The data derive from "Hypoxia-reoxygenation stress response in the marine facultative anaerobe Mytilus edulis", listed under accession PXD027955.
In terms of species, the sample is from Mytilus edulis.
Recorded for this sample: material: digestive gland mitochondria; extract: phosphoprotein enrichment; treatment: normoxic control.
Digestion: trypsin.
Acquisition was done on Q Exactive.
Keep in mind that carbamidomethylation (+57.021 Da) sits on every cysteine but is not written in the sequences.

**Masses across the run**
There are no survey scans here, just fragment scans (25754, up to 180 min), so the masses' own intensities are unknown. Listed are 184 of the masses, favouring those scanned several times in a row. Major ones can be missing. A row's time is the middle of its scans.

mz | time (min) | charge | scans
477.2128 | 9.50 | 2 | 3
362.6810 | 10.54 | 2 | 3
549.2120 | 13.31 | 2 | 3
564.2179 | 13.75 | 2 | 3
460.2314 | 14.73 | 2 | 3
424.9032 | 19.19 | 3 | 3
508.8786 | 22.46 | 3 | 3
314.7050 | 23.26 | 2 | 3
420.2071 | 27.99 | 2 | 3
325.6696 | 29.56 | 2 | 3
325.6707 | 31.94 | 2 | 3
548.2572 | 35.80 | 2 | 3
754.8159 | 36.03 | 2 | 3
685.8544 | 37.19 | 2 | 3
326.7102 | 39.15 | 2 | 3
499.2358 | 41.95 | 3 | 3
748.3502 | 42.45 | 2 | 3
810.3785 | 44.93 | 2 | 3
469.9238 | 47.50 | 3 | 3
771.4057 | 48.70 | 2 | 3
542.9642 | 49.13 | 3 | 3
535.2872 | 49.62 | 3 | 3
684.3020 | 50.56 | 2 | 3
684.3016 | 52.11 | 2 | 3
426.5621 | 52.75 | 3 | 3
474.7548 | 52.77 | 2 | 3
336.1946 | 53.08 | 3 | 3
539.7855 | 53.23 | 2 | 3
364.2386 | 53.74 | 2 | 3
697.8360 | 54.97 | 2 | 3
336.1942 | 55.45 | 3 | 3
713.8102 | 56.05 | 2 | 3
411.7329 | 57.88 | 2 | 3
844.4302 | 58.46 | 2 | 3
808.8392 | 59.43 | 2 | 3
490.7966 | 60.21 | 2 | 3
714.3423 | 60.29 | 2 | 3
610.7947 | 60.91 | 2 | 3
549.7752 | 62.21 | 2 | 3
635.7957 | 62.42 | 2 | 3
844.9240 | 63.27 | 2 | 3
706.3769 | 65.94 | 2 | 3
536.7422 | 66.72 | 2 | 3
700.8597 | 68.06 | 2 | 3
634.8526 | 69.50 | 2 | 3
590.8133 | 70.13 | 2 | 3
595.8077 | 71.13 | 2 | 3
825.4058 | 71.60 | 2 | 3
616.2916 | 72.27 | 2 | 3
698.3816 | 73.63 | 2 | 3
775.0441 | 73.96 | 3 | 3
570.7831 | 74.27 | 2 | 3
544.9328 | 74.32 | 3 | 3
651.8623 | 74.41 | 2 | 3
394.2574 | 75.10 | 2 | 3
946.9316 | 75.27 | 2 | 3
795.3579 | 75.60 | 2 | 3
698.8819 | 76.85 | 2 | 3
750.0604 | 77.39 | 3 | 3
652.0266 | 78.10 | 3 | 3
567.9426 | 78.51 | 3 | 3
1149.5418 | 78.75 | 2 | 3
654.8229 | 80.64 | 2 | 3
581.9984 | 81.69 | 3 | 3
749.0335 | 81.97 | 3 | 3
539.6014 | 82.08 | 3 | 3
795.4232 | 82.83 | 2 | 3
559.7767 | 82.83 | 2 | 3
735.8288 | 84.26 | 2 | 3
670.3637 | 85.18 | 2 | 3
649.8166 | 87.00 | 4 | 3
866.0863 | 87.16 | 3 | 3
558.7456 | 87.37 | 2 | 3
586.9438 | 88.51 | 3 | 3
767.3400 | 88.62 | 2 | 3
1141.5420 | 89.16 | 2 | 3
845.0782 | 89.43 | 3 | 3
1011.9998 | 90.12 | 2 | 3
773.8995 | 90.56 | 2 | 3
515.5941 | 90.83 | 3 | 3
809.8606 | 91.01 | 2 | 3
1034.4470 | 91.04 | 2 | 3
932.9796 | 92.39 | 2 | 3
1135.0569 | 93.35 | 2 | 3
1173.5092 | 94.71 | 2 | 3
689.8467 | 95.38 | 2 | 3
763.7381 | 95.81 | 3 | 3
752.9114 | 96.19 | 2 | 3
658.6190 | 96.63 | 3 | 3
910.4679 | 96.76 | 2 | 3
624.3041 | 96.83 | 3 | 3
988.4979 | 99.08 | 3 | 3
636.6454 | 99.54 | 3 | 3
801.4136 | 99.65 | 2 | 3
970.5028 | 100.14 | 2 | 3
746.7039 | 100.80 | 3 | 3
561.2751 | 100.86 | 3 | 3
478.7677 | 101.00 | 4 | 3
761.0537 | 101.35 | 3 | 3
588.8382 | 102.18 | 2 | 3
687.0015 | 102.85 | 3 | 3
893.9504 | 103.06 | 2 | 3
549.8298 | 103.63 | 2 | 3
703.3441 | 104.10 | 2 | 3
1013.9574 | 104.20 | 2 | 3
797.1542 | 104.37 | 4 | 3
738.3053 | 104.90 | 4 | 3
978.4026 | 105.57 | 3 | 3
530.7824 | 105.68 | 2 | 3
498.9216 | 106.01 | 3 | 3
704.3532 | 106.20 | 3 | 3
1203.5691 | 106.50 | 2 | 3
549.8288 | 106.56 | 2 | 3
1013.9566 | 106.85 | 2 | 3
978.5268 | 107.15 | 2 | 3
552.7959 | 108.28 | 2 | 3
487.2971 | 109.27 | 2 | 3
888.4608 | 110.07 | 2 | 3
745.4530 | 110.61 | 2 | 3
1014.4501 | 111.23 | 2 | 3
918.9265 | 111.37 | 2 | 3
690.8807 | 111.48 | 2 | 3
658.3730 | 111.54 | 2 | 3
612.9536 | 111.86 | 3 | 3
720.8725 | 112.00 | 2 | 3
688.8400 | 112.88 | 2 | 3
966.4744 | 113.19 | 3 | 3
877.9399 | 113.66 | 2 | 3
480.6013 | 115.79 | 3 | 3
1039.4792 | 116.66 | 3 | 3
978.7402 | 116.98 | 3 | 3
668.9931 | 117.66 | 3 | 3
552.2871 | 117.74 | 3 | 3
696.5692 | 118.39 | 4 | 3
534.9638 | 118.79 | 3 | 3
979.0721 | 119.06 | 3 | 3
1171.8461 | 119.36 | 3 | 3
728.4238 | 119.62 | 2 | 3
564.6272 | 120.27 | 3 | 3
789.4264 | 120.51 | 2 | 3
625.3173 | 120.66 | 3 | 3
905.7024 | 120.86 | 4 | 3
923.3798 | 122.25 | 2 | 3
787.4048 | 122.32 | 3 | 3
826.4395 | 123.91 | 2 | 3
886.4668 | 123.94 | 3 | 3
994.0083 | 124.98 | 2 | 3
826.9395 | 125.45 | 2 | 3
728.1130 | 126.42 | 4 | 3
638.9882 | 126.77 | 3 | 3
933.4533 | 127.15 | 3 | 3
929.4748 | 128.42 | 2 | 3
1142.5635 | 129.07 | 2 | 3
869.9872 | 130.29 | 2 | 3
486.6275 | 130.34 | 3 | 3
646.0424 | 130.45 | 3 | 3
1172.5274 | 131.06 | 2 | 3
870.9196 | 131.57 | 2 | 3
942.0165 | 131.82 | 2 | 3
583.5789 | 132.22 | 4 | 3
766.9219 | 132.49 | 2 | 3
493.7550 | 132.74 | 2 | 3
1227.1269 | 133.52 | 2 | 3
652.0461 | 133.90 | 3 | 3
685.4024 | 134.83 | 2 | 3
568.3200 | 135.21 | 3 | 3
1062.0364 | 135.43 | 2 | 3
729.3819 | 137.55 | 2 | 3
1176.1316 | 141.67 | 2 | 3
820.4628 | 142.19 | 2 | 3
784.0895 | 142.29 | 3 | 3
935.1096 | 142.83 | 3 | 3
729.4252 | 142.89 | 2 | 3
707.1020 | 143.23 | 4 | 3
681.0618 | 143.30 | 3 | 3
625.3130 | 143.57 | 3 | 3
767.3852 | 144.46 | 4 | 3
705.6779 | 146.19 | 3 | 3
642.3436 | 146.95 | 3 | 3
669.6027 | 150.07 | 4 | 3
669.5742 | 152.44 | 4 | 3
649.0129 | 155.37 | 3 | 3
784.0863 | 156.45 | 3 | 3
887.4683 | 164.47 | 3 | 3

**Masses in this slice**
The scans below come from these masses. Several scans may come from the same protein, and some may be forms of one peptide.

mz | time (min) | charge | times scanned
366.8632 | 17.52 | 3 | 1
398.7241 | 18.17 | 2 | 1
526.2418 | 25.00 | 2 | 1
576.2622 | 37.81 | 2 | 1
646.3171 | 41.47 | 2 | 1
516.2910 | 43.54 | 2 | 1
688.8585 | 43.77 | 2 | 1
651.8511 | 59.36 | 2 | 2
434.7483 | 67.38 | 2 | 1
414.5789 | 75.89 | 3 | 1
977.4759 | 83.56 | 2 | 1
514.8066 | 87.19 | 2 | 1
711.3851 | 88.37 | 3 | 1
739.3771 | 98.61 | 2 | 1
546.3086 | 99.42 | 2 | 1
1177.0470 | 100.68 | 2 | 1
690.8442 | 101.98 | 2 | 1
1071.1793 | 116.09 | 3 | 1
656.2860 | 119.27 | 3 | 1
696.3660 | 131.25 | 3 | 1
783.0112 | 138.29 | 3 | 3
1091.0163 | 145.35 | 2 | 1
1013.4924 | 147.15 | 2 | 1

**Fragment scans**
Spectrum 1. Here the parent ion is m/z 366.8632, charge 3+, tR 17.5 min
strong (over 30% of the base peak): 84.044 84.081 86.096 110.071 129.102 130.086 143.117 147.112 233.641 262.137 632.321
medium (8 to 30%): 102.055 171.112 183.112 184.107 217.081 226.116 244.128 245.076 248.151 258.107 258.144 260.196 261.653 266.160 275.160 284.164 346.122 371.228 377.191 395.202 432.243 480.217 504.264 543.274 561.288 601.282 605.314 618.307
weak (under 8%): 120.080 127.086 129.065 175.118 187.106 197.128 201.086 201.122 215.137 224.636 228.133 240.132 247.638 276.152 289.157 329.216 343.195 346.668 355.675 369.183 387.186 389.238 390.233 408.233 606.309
Fragment assignments:
y1 +K: 147.112
y2 +L: 260.196
y3 +E: 389.238
y4 +D: 504.264
y5 +T: 605.314
b2 +HK: 266.160
b3 +E: 395.202
b4²⁺ +V: 247.638
b6²⁺ +TD: 355.675
y1-H2O: 129.102
y1-NH3: 130.086
y3-H2O: 371.228
b2-H2O: 248.151
b3-H2O: 377.191
b5-H2O²⁺: 289.157
b6-H2O²⁺: 346.668
internal TDE: 346.122
E-H2O immonium: 84.044
K-NH3 immonium: 84.081
L/I immonium: 86.096
E immonium: 102.055
H immonium: 110.071
Peptide matches:
1. HKEVTDELK (99%)
Source protein: Spectrin beta chain (MEDL_33066, A0A8S3SLQ4)

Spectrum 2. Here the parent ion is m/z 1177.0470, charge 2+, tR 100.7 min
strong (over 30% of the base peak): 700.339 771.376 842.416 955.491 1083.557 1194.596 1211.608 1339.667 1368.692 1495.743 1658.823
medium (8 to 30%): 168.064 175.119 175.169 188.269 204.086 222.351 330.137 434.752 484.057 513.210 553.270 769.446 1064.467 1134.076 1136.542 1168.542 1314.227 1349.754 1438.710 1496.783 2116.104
Fragment assignments:
y1 +R: 175.119
y4 +NTY: 553.270
y5 +F: 700.339
y6 +A: 771.376
y7 +A: 842.416
y8 +L: 955.491
y9 +Q: 1083.557
y10 +Q: 1211.608
y11 +Q: 1339.667
y13 +GV: 1495.743
y14 +Y: 1658.823
y10-NH3: 1194.596
prec-NH3²⁺: 1168.542
Peptide matches:
1. QFANSM(+15.99)YGVQQQLAAFNTYR (90%)
Source protein: Spectrin beta chain (MEDL_33066, A0A8S3SLQ4)

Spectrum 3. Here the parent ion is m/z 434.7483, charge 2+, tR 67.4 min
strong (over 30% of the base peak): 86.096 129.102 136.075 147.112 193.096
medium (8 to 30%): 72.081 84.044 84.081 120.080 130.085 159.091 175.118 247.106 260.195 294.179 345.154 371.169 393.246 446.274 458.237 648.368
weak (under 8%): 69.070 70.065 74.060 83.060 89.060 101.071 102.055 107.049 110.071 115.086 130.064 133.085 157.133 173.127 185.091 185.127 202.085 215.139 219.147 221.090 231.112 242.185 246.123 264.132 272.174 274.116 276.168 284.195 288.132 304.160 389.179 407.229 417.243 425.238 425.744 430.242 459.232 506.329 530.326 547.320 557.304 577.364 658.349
Fragment assignments:
y1 +K: 147.112
y2 +F: 294.179
y3 +V: 393.246
y4 +I: 506.329
y5 +A: 577.364
y1-H2O: 129.102
y1-NH3: 130.085
y2-H2O: 276.168
b2-H2O: 274.116
b3-H2O: 345.154
b4-H2O: 458.237
b5-H2O: 557.304
a1: 101.071
a2: 264.132
prec-H2O²⁺: 425.744
internal AI-CO: 157.133
internal AI: 185.127
internal AIV: 284.195
V immonium: 72.081
Q-NH3 immonium: 84.044
K-NH3 immonium: 84.081
L/I immonium: 86.096
F immonium: 120.080
Y immonium: 136.075
Peptide matches:
1. QYAIVFK (99%)
Source protein: REL (MEDL_2397, A0A8S3PVQ6)

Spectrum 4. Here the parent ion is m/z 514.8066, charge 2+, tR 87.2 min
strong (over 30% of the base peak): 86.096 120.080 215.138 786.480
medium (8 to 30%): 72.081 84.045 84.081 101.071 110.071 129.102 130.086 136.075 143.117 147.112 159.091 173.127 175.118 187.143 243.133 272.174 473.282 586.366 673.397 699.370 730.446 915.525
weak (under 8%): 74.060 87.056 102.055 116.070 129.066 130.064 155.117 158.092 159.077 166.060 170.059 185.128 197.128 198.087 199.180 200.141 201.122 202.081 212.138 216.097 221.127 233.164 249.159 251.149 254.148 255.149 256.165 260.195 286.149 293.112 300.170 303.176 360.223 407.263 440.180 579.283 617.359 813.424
Fragment assignments:
y1 +R: 175.118
y2 +Q: 303.176
y4 +GI: 473.282
y5 +L: 586.366
y6 +S: 673.397
y7 +L: 786.480
y8 +E: 915.525
b2 +LE: 243.133
y1-NH3: 158.092
y2-NH3: 286.149
a2: 215.138
E-H2O immonium: 84.045
L/I immonium: 86.096
Q immonium: 101.071
E immonium: 102.055
Peptide matches:
1. LELSLGIQR (99%)
Source protein: Spectrin beta chain (MEDL_33066, A0A8S3SLQ4)

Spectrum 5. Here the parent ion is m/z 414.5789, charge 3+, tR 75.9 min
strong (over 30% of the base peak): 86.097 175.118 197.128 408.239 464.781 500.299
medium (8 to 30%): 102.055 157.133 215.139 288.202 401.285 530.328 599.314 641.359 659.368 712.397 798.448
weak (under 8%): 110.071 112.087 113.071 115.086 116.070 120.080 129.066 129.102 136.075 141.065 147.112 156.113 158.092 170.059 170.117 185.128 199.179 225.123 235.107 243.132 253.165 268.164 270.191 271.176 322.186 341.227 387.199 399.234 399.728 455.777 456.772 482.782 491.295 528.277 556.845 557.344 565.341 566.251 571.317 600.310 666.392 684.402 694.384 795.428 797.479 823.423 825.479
Fragment assignments:
y1 +R: 175.118
y2 +I: 288.202
y3 +L: 401.285
y4 +E: 530.328
y5 +E: 659.368
y6²⁺ +R: 408.239
y7²⁺ +L: 464.781
y8²⁺ +A: 500.299
y9²⁺ +L: 556.845
b2 +EL: 243.132
b6: 712.397
y1-NH3: 158.092
y2-H2O: 270.191
y2-NH3: 271.176
y5-H2O: 641.359
y6-NH3: 798.448
y6-H2O²⁺: 399.234
y6-NH3²⁺: 399.728
y7-H2O²⁺: 455.777
y8-H2O²⁺: 491.295
b2-H2O: 225.123
b5-H2O: 565.341
b6-H2O: 694.384
b7-H2O: 823.423
a1: 102.055
a2: 215.139
a6: 684.402
internal LA-CO: 157.133
internal LA: 185.128
internal ALR: 341.227
internal LREE: 528.277
L/I immonium: 86.097
R-NH3 immonium: 112.087
y9²⁺ M+1: 557.344
Peptide matches:
1. ELALREELIR (99%)
Source protein: Spectrin beta chain (MEDL_33066, A0A8S3SLQ4)

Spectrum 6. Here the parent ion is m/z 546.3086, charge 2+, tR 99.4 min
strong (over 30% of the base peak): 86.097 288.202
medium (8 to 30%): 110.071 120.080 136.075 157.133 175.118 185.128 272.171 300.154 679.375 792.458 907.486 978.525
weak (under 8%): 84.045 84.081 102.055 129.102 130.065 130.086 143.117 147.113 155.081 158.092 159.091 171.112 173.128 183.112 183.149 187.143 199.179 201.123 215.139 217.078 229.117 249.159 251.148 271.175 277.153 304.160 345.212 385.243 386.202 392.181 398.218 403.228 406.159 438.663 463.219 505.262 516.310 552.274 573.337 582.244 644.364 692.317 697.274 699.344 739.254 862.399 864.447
Fragment assignments:
y1 +R: 175.118
y2 +L: 288.202
y3 +D: 403.228
y4 +I: 516.310
y5 +Y: 679.375
y6 +L: 792.458
y7 +D: 907.486
y8 +A: 978.525
b2 +IA: 185.128
b3 +D: 300.154
y1-NH3: 158.092
y2-NH3: 271.175
y3-NH3: 386.202
a2: 157.133
internal DL-CO: 201.123
internal DL: 229.117
internal LY-CO: 249.159
internal LY: 277.153
internal DLY: 392.181
internal ADLY: 463.219
internal DLYI: 505.262
L/I immonium: 86.097
Y immonium: 136.075
Peptide matches:
1. IADLYIDLR (99%)
Source protein: Spectrin beta chain (MEDL_33066, A0A8S3SLQ4)

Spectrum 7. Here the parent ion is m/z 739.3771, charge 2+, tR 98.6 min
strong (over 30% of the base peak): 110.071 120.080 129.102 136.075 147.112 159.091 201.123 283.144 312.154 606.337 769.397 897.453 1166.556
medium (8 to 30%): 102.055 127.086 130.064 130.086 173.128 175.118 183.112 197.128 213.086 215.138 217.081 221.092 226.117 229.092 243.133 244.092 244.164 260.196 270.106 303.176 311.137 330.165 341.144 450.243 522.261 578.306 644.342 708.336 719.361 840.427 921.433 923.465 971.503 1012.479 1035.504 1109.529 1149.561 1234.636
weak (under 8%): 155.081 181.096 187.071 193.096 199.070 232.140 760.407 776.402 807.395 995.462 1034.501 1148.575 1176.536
Fragment assignments:
y1 +K: 147.112
y2 +L: 260.196
y4 +M(+15.99)D: 522.261
y5 +W: 708.336
y6 +V: 807.395
y9 +INN: 1148.575
b2 +IS: 201.123
b3 +E: 330.165
y1-H2O: 129.102
y1-NH3: 130.086
y5-CH4SO: 644.342
b2-H2O: 183.112
b3-H2O: 312.154
a2: 173.128
E immonium: 102.055
W immonium: 159.091
Peptide matches:
1. ISEINNVWM(+15.99)DLK (90%)
Source protein: Spectrin beta chain (MEDL_33066, A0A8S3SLQ4)
Further peaks fit a co-eluting peptide: FYGPDGAYGVFAGR, charge 2, m/z 738.85; its peaks: y1 175.118, y2 232.140, y3 303.176, b2 311.137, y4 450.243, y6 606.337, y7 769.397, y8 840.427, y9 897.453, y10 1012.479, y11 1109.529, y12 1166.556

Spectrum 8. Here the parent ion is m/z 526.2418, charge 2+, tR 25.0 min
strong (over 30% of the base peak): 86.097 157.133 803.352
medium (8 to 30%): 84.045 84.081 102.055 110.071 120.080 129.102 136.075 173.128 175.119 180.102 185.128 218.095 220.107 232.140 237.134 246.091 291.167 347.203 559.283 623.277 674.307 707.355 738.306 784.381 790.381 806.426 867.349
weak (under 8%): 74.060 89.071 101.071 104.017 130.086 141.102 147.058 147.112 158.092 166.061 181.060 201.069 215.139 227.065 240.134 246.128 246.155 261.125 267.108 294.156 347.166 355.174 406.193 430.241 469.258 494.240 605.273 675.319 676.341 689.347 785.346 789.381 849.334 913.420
Fragment assignments:
y1 +R: 175.119
y2 +A: 246.155
y3 +T: 347.203
y4 +M(+15.99): 494.240
y5 +E: 623.277
y6 +D: 738.306
y7 +E: 867.349
b2 +AL: 185.128
y1-NH3: 158.092
y4-CH4SO: 430.241
y5-CH4SO: 559.283
y5-H2O: 605.273
y6-CH4SO: 674.307
y7-CH4SO: 803.352
y7-H2O: 849.334
a2: 157.133
T immonium: 74.060
E-H2O immonium: 84.045
L/I immonium: 86.097
E immonium: 102.055
Peptide matches:
1. ALEDEM(+15.99)TAR (99%)
Source protein: Spectrin beta chain (MEDL_33066, A0A8S3SLQ4)

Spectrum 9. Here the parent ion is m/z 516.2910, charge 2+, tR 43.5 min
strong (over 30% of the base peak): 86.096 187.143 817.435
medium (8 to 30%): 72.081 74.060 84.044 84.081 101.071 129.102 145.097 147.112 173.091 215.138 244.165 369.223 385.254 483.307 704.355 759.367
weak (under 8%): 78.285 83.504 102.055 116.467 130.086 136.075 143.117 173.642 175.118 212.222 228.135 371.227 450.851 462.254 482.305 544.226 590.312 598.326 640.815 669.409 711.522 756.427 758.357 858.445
Fragment assignments:
y1 +K: 147.112
y4 +DTV: 462.254
y5 +Q: 590.312
y6 +N: 704.355
y7 +L: 817.435
b2 +TI: 215.138
y1-H2O: 129.102
y1-NH3: 130.086
a1: 74.060
a2: 187.143
internal LN: 228.135
V immonium: 72.081
Q-NH3 immonium: 84.044
K-NH3 immonium: 84.081
L/I immonium: 86.096
Q immonium: 101.071
Peptide matches:
1. TILNQDTVK (99%)
Source protein: DNAJB11 (MEDL_48135, A0A8S3TPG5)

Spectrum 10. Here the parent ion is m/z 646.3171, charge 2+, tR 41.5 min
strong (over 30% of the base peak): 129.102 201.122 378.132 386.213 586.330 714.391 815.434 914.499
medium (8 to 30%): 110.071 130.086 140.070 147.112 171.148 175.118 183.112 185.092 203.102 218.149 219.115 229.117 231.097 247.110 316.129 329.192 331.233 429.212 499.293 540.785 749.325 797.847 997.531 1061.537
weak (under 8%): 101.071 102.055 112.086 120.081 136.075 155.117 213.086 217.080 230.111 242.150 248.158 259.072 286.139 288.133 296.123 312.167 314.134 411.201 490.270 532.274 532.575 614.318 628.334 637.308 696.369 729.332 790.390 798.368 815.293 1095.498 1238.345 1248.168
Fragment assignments:
y1 +R: 175.118
y3 +PG: 329.192
y4 +G: 386.213
y5 +L: 499.293
y6 +S: 586.330
y7 +Q: 714.391
y8 +T: 815.434
y9 +V: 914.499
y10 +M(+15.99): 1061.537
b2 +TE: 231.097
b3 +M(+15.99): 378.132
y3-NH3: 312.167
b2-H2O: 213.086
b3-CH4SO: 314.134
a2: 203.102
prec-CH4SO²⁺: 614.318
prec-H2O²⁺: 637.308
internal VT-H2O: 183.112
internal VT: 201.122
internal M(+15.99)V-CO: 219.115
internal TQ: 230.111
internal M(+15.99)V: 247.110
Q immonium: 101.071
E immonium: 102.055
R-NH3 immonium: 112.086
Peptide matches:
1. TEM(+15.99)VTQSLGPGR (99%)
Source protein: DNAJB11 (MEDL_48135, A0A8S3TPG5)

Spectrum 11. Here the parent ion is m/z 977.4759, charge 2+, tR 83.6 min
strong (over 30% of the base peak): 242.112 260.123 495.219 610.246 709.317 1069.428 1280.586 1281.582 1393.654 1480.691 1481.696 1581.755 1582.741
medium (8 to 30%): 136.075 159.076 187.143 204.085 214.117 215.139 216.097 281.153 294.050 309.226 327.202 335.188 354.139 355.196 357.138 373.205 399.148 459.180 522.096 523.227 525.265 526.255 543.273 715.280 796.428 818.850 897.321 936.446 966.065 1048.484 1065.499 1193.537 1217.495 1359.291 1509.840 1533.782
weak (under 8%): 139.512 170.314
Fragment assignments:
y3 +STK: 335.188
y4 +C: 495.219
y5 +D: 610.246
y6 +V: 709.317
y8 +NL: 936.446
y10 +EQ: 1193.537
y11 +S: 1280.586
y12 +L: 1393.654
y13 +S: 1480.691
y14 +T: 1581.755
b2 +TG: 159.076
b3 +T: 260.123
b4 +L: 373.205
b3-H2O: 242.112
b4-H2O: 355.196
b6-H2O: 543.273
internal TL-CO: 187.143
internal TL: 215.139
internal NLV: 327.202
internal SEQN: 459.180
y11 M+1: 1281.582
y13 M+1: 1481.696
Peptide matches:
1. TGTLTSLSEQNLVDCSTK (99%)
Source protein: CTSL (MEDL_9886, A0A8S3QII9)

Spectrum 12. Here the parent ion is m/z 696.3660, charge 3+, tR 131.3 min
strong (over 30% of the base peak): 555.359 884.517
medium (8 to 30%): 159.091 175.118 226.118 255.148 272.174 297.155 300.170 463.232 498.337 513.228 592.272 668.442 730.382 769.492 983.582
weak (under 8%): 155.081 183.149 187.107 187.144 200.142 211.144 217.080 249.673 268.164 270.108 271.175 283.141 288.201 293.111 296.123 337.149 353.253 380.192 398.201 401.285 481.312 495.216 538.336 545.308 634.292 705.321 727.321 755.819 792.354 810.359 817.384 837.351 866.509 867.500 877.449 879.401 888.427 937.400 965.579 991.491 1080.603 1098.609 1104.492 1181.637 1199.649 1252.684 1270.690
Fragment assignments:
y1 +R: 175.118
y2 +I: 288.201
y3 +L: 401.285
y4 +P: 498.337
y4²⁺: 249.673
y5 +G: 555.359
y6 +L: 668.442
y7 +T: 769.492
y8 +D: 884.517
y9 +V: 983.582
y10 +D: 1098.609
y11 +T: 1199.649
y12 +A: 1270.690
b2 +WL: 300.170
b3 +Y: 463.232
b4 +E: 592.272
b6 +PQ: 817.384
b7 +A: 888.427
b9 +TD: 1104.492
y2-NH3: 271.175
y4-NH3: 481.312
y5-NH3: 538.336
y8-H2O: 866.509
y9-H2O: 965.579
y10-H2O: 1080.603
y11-H2O: 1181.637
y12-H2O: 1252.684
a2: 272.174
internal GP: 155.081
internal PL-CO: 183.149
internal PL: 211.144
internal TD: 217.080
internal PQ: 226.118
internal LGP: 268.164
internal YE: 293.111
internal PQA: 297.155
internal PQAT: 398.201
internal PQATD: 513.228
W immonium: 159.091
Peptide matches:
1. WLYEPQATDVDTLGPLIR (99%)
Source protein: UspA domain-containing protein (MEDL_14605, A0A8S3R098)

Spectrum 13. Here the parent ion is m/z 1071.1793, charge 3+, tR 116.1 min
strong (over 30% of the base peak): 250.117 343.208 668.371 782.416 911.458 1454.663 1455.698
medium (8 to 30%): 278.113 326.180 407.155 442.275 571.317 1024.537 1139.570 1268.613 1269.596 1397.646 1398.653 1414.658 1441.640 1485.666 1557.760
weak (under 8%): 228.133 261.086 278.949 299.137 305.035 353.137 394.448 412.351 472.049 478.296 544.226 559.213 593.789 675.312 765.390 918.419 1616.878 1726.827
Fragment assignments:
y3 +PAR: 343.208
y4 +V: 442.275
y5 +E: 571.317
y6 +P: 668.371
y7 +N: 782.416
y8 +E: 911.458
y9 +L: 1024.537
y10 +D: 1139.570
y11 +E: 1268.613
y12 +E: 1397.646
y13 +G: 1454.663
b2 +NY: 278.113
b3 +E: 407.155
b12: 1414.658
y3-NH3: 326.180
y7-NH3: 765.390
b2-NH3: 261.086
a2: 250.117
y12 M+1: 1398.653
Peptide matches:
1. NYESTIQALHEQAASLGEEDLENPEVPAR isolated at M+1 (99%)
Source protein: Spectrin beta chain (MEDL_33066, A0A8S3SLQ4)

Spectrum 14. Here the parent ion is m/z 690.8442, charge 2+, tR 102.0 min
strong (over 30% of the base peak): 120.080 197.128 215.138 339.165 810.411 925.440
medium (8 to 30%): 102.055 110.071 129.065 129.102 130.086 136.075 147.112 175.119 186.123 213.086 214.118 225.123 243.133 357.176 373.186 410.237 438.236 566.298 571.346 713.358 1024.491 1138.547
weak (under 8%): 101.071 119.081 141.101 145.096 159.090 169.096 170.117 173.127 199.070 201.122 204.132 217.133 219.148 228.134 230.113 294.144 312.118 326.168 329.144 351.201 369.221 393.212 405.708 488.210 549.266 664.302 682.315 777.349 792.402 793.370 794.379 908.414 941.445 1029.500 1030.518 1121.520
Fragment assignments:
y1 +K: 147.112
y3 +GF: 351.201
y4 +S: 438.236
y5 +Q: 566.298
y6 +F: 713.358
y7 +P: 810.411
y7²⁺: 405.708
y8 +D: 925.440
y10 +NV: 1138.547
b2 +EI: 243.133
b3 +N: 357.176
y1-H2O: 129.102
y1-NH3: 130.086
y5-NH3: 549.266
y7-H2O: 792.402
y8-NH3: 908.414
y10-NH3: 1121.520
b2-H2O: 225.123
b3-H2O: 339.165
a1: 102.055
a2: 215.138
internal NV-CO: 186.123
internal DP: 213.086
internal NV: 214.118
internal IN: 228.134
internal NVD: 329.144
internal PFQ: 373.186
internal DPFQ: 488.210
internal PFQSGF: 664.302
Q immonium: 101.071
F immonium: 120.080
Peptide matches:
1. EINVDPFQSGFK (99%)
Source protein: REL (MEDL_2397, A0A8S3PVQ6)

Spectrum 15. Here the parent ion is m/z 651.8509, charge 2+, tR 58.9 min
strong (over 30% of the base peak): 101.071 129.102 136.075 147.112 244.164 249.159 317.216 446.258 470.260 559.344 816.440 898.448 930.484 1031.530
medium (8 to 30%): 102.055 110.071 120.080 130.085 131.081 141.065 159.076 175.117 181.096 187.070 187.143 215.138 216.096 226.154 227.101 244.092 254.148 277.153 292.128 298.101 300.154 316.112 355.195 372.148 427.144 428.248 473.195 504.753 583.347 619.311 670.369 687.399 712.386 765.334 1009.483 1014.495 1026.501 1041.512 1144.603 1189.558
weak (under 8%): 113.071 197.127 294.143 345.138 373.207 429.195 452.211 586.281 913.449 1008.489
Fragment assignments:
y1 +K: 147.112
y3 +GI: 317.216
y4 +E: 446.258
y5 +I: 559.344
y6 +Q: 687.399
y7 +E: 816.440
y8 +N: 930.484
y9 +T: 1031.530
y10 +L: 1144.603
b2 +GT: 159.076
b4 +LT: 373.207
y1-H2O: 129.102
y1-NH3: 130.085
y4-H2O: 428.248
y6-NH3: 670.369
y8-NH3: 913.449
y9-NH3: 1014.495
b2-H2O: 141.065
b3-H2O: 254.148
b4-H2O: 355.195
a2: 131.081
a3: 244.164
internal EG: 187.070
internal TL-CO: 187.143
internal TL-H2O: 197.127
internal TL: 215.138
internal TN: 216.096
internal NE: 244.092
internal IEG: 300.154
internal TNE: 345.138
internal NEQ: 372.148
internal TNEQ: 473.195
Q immonium: 101.071
E immonium: 102.055
Peptide matches:
1. GTLTNEQIEGIK (99%)
Source protein: DNAJB11 (MEDL_48135, A0A8S3TPG5)

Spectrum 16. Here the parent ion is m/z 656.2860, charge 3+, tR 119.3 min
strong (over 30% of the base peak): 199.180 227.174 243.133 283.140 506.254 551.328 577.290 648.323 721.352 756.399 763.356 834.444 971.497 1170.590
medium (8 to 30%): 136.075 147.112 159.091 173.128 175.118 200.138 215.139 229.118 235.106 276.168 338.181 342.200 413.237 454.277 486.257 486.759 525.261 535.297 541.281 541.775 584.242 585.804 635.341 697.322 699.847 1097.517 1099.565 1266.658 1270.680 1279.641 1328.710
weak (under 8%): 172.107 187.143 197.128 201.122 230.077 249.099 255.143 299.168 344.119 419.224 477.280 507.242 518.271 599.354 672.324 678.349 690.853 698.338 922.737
Fragment assignments:
y1 +K: 147.112
y4 +NSA: 419.224
y5 +S: 506.254
y6 +A: 577.290
y7 +A: 648.323
y8 +D: 763.356
b5: 584.242
b6 +I: 697.322
y2-H2O: 200.138
y2-NH3: 201.122
W immonium: 159.091
Peptide matches:
1. WDPGQIEDDFDAASNSAK isolated at M+1 (90%)
Source protein: Spectrin beta chain (MEDL_33066, A0A8S3SLQ4)

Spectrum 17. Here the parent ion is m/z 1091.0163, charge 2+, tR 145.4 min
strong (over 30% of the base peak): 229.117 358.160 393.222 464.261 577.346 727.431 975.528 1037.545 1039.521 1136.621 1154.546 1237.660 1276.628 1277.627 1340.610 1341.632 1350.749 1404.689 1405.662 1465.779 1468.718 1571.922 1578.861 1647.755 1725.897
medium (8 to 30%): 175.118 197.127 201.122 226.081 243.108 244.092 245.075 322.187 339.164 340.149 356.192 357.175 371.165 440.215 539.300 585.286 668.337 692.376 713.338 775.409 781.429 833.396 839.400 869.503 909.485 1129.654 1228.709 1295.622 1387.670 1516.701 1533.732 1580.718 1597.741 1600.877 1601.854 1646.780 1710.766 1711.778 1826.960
Fragment assignments:
y1 +R: 175.118
y2 +F: 322.187
y3 +A: 393.222
y4 +A: 464.261
y5 +L: 577.346
y6 +D: 692.376
y7 +M(+15.99): 839.400
y9 +SL: 1039.521
y10 +D: 1154.546
y11 +W: 1340.610
y14 +NQQ: 1710.766
b2 +ID: 229.117
b3 +E: 358.160
b5 +IN: 585.286
b6 +Q: 713.338
y7-CH4SO: 775.409
y9-CH4SO: 975.528
y11-CH4SO: 1276.628
y12-CH4SO: 1404.689
y14-CH4SO: 1646.780
b3-H2O: 340.149
a2: 201.122
internal EIN-H2O: 339.164
internal INQ: 356.192
internal EIN: 357.175
internal NQQ: 371.165
y11-CH4SO M+1: 1277.627
y14 M+1: 1711.778
Peptide matches:
1. IDEINQQWDSLM(+15.99)DLAAFR (99%)
Source protein: Spectrin beta chain (MEDL_33066, A0A8S3SLQ4)

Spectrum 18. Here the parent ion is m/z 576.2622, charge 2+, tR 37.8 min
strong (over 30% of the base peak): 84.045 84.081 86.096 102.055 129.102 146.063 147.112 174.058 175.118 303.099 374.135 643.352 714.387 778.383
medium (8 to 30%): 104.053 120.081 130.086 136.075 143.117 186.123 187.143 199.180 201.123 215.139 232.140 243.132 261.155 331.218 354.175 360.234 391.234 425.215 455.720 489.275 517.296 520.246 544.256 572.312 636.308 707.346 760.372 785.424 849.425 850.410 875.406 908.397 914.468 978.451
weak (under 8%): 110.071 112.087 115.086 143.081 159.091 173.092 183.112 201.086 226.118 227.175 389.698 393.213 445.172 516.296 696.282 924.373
Fragment assignments:
y1 +R: 175.118
y3 +GK: 360.234
y4 +E: 489.275
y5 +M(+15.99): 636.308
y6 +A: 707.346
y6²⁺: 354.175
y7 +A: 778.383
y7²⁺: 389.698
y8 +A: 849.425
y8²⁺: 425.215
y9 +E: 978.451
b1 +(+42.01)-M: 174.058
b2 +E: 303.099
b3 +A: 374.135
b4 +A: 445.172
y5-CH4SO: 572.312
y6-CH4SO: 643.352
y7-CH4SO: 714.387
y7-H2O: 760.372
y8-CH4SO: 785.424
y8-CH4SO²⁺: 393.213
y9-CH4SO: 914.468
a1: 146.063
E-H2O immonium: 84.045
K-NH3 immonium: 84.081
E immonium: 102.055
M immonium: 104.053
R-NH3 immonium: 112.087
Peptide matches:
1. (+42.01)-MEAAAM(+15.99)EGKR (99%)
Source protein: a variant or close relative of UspA domain-containing protein (MEDL_14605, A0A8S3R098)

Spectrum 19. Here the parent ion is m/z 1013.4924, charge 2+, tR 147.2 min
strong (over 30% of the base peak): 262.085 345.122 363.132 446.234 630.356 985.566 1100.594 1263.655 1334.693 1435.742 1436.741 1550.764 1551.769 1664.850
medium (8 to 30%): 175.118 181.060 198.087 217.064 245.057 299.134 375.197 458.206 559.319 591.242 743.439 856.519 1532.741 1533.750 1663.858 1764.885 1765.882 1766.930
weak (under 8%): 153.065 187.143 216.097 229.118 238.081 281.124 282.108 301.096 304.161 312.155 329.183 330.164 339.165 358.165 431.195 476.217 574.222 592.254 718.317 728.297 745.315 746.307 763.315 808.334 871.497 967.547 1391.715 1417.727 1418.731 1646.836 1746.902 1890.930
Fragment assignments:
y1 +R: 175.118
y2 +E: 304.161
y3 +A: 375.197
y4 +A: 446.234
y5 +L: 559.319
y6 +A: 630.356
y7 +I: 743.439
y8 +L: 856.519
y9 +E: 985.566
y10 +D: 1100.594
y11 +Y: 1263.655
y12 +A: 1334.693
y13 +T: 1435.742
y14 +D: 1550.764
y15 +L: 1663.858
y16 +T: 1764.885
b2 +M(+15.99)N: 262.085
b3 +T: 363.132
b4 +L: 476.217
b5 +D: 591.242
y9-H2O: 967.547
y13-H2O: 1417.727
y14-NH3: 1533.750
y15-NH3: 1646.836
b2-CH4SO: 198.087
b2-NH3: 245.057
b3-CH4SO: 299.134
b3-H2O: 345.122
b4-H2O: 458.206
b7-H2O: 745.315
b7-NH3: 746.307
internal NT: 216.097
internal LD: 229.118
internal TLD-H2O: 312.155
internal NTL: 329.183
internal TLD: 330.164
y13 M+1: 1436.741
y14 M+1: 1551.769
y15 M+1: 1664.850
y16 M+1: 1765.882
Peptide matches:
1. M(+15.99)NTLDTAYDELIALAAER (99%)
Source protein: Spectrin beta chain (MEDL_33066, A0A8S3SLQ4)

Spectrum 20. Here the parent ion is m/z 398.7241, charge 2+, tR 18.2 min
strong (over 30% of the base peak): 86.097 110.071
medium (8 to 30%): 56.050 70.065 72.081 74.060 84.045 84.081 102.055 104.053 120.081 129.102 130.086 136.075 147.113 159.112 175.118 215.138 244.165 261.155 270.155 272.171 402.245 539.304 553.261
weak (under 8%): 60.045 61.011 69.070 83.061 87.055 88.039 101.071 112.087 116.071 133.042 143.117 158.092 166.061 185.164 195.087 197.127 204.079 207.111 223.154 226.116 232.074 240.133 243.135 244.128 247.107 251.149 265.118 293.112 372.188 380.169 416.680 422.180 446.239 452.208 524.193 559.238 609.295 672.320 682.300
Fragment assignments:
y1 +R: 175.118
y3 +VQ: 402.245
y4 +H: 539.304
y4²⁺: 270.155
y1-NH3: 158.092
b3-H2O: 240.133
a1: 60.045
V immonium: 72.081
Q-NH3 immonium: 84.045
L/I immonium: 86.097
Q immonium: 101.071
H immonium: 110.071
R-NH3 immonium: 112.087
Peptide matches:
1. SGIHVQR (30%)

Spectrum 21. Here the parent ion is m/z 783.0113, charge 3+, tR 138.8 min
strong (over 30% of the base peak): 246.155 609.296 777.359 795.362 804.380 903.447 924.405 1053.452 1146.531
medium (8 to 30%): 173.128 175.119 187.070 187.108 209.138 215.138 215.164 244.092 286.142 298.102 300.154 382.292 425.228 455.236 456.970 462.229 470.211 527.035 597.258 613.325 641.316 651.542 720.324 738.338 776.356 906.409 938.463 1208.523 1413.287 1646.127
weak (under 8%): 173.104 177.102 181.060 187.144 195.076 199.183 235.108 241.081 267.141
Fragment assignments: no ion series assigned
Peptide matches: not identified
Some peaks fit a peptide that may have been co-isolated: AFVHWYVGEGM(+15.99)EEGEFSEAR, charge 3, m/z 782.68; its peaks: y1 175.119, y2 246.155, y4 462.229, y5 609.296, b5 641.316, y6 738.338, y7 795.362, b6 804.380, b7 903.447, y8 924.405, y9 1053.452, b10 1146.531

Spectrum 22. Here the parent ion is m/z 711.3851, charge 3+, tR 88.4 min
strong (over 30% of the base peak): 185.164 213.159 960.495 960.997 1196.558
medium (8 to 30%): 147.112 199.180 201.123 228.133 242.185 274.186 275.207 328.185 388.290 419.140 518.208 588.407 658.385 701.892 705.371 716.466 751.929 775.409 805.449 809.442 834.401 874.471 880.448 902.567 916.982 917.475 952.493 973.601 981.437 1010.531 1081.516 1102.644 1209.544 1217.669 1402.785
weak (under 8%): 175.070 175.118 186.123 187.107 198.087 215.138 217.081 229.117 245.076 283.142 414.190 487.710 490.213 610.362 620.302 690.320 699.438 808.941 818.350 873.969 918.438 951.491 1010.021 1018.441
Fragment assignments:
y1 +K: 147.112
y2 +K: 275.207
y3 +L: 388.290
y5 +SL: 588.407
y6 +Q: 716.466
y8 +SV: 902.567
y9 +A: 973.601
y10 +E: 1102.644
y11 +D: 1217.669
y13 +GK: 1402.785
y13²⁺: 701.892
y15²⁺ +DV: 808.941
y17²⁺ +SE: 916.982
y18²⁺ +S: 960.495
y19²⁺ +V: 1010.021
b2 +LV: 213.159
y6-NH3: 699.438
y18-H2O²⁺: 951.491
a2: 185.164
internal SS: 175.070
internal GK: 186.123
internal VS: 187.107
internal SL: 201.123
internal SE: 217.081
internal VQ: 228.133
internal LK: 242.185
internal ED: 245.076
internal SSED: 419.140
y18²⁺ M+1: 960.997
y19²⁺ M+1: 1010.531
Peptide matches:
1. LVSSEDVGKDEASVQSLLKK (99%)
Source protein: Spectrin beta chain (MEDL_33066, A0A8S3SLQ4)

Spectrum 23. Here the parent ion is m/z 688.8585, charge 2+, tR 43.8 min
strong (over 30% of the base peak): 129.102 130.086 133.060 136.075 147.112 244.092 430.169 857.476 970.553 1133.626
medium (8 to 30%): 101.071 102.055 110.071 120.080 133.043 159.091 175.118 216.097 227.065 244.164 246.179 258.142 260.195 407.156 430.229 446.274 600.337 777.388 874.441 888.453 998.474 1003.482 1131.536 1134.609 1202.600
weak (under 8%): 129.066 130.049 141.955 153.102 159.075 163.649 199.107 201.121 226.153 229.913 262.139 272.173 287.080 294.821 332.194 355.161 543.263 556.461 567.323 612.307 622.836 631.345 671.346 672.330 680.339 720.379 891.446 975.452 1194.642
Fragment assignments:
y1 +K: 147.112
y2 +V: 246.179
y5 +PEQ: 600.337
y7 +TR: 857.476
y8 +I: 970.553
y9 +Y: 1133.626
y9²⁺: 567.323
y10²⁺ +Q: 631.345
b2 +DQ: 244.092
b3 +Y: 407.156
b6 +ITR: 777.388
b7 +P: 874.441
b8 +E: 1003.482
b9 +Q: 1131.536
y1-H2O: 129.102
y1-NH3: 130.086
y10-NH3²⁺: 622.836
b2-NH3: 227.065
a2: 216.097
prec-NH3²⁺: 680.339
internal PEQ: 355.161
Q immonium: 101.071
E immonium: 102.055
Y immonium: 136.075
Peptide matches:
1. DQYITRPEQVK (99%)
Source protein: REL (MEDL_2397, A0A8S3PVQ6)

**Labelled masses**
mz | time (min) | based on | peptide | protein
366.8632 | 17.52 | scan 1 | HKEVTDELK | Spectrin beta chain (A0A8S3SLQ4)
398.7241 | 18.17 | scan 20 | SGIHVQR (only a guess) | -
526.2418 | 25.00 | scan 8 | ALEDEM(+15.99)TAR | Spectrin beta chain (A0A8S3SLQ4)
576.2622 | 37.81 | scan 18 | (+42.01)-MEAAAM(+15.99)EGKR | a variant or close relative of UspA domain-containing protein (A0A8S3R098)
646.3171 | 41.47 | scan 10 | TEM(+15.99)VTQSLGPGR | DNAJB11 (A0A8S3TPG5)
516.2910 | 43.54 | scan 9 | TILNQDTVK | DNAJB11 (A0A8S3TPG5)
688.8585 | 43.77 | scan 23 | DQYITRPEQVK | REL (A0A8S3PVQ6)
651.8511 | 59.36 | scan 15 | GTLTNEQIEGIK | DNAJB11 (A0A8S3TPG5)
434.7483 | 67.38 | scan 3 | QYAIVFK | REL (A0A8S3PVQ6)
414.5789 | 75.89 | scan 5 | ELALREELIR | Spectrin beta chain (A0A8S3SLQ4)
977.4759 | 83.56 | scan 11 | TGTLTSLSEQNLVDCSTK | CTSL (A0A8S3QII9)
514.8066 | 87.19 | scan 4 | LELSLGIQR | Spectrin beta chain (A0A8S3SLQ4)
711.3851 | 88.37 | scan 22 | LVSSEDVGKDEASVQSLLKK | Spectrin beta chain (A0A8S3SLQ4)
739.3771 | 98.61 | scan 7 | ISEINNVWM(+15.99)DLK | Spectrin beta chain (A0A8S3SLQ4)
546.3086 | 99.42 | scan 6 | IADLYIDLR | Spectrin beta chain (A0A8S3SLQ4)
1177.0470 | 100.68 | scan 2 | QFANSM(+15.99)YGVQQQLAAFNTYR | Spectrin beta chain (A0A8S3SLQ4)
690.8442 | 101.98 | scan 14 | EINVDPFQSGFK | REL (A0A8S3PVQ6)
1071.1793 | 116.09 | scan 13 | NYESTIQALHEQAASLGEEDLENPEVPAR isolated at M+1 | Spectrin beta chain (A0A8S3SLQ4)
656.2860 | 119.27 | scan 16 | WDPGQIEDDFDAASNSAK isolated at M+1 | Spectrin beta chain (A0A8S3SLQ4)
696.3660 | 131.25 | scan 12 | WLYEPQATDVDTLGPLIR | UspA domain-containing protein (A0A8S3R098)
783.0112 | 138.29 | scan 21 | not assigned | -
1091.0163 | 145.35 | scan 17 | IDEINQQWDSLM(+15.99)DLAAFR | Spectrin beta chain (A0A8S3SLQ4)
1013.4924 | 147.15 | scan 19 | M(+15.99)NTLDTAYDELIALAAER | Spectrin beta chain (A0A8S3SLQ4)

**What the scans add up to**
- Scans 1, 2, 4, 5, 6, 7, 8, 13, 16, 17, 19 and 22: 12 peptides of Spectrin beta chain (MEDL_33066, A0A8S3SLQ4). These scans cover residues 15-32, 69-77, 277-296, 355-364, 472-480, 565-582, 634-642, 671-688, 718-775 and 947-958 of its 2323 residues.
- Scans 3, 14 and 23: 3 peptides of REL (MEDL_2397, A0A8S3PVQ6). These scans cover residues 207-218, 326-332 and 338-348 of its 597 residues.
- Scans 9, 10 and 15: 3 peptides of DNAJB11 (MEDL_48135, A0A8S3TPG5). These scans cover residues 174-185 and 330-350 of its 362 residues.
- Scans 12 and 18: 2 peptides of UspA domain-containing protein (MEDL_14605, A0A8S3R098) or of its close relatives.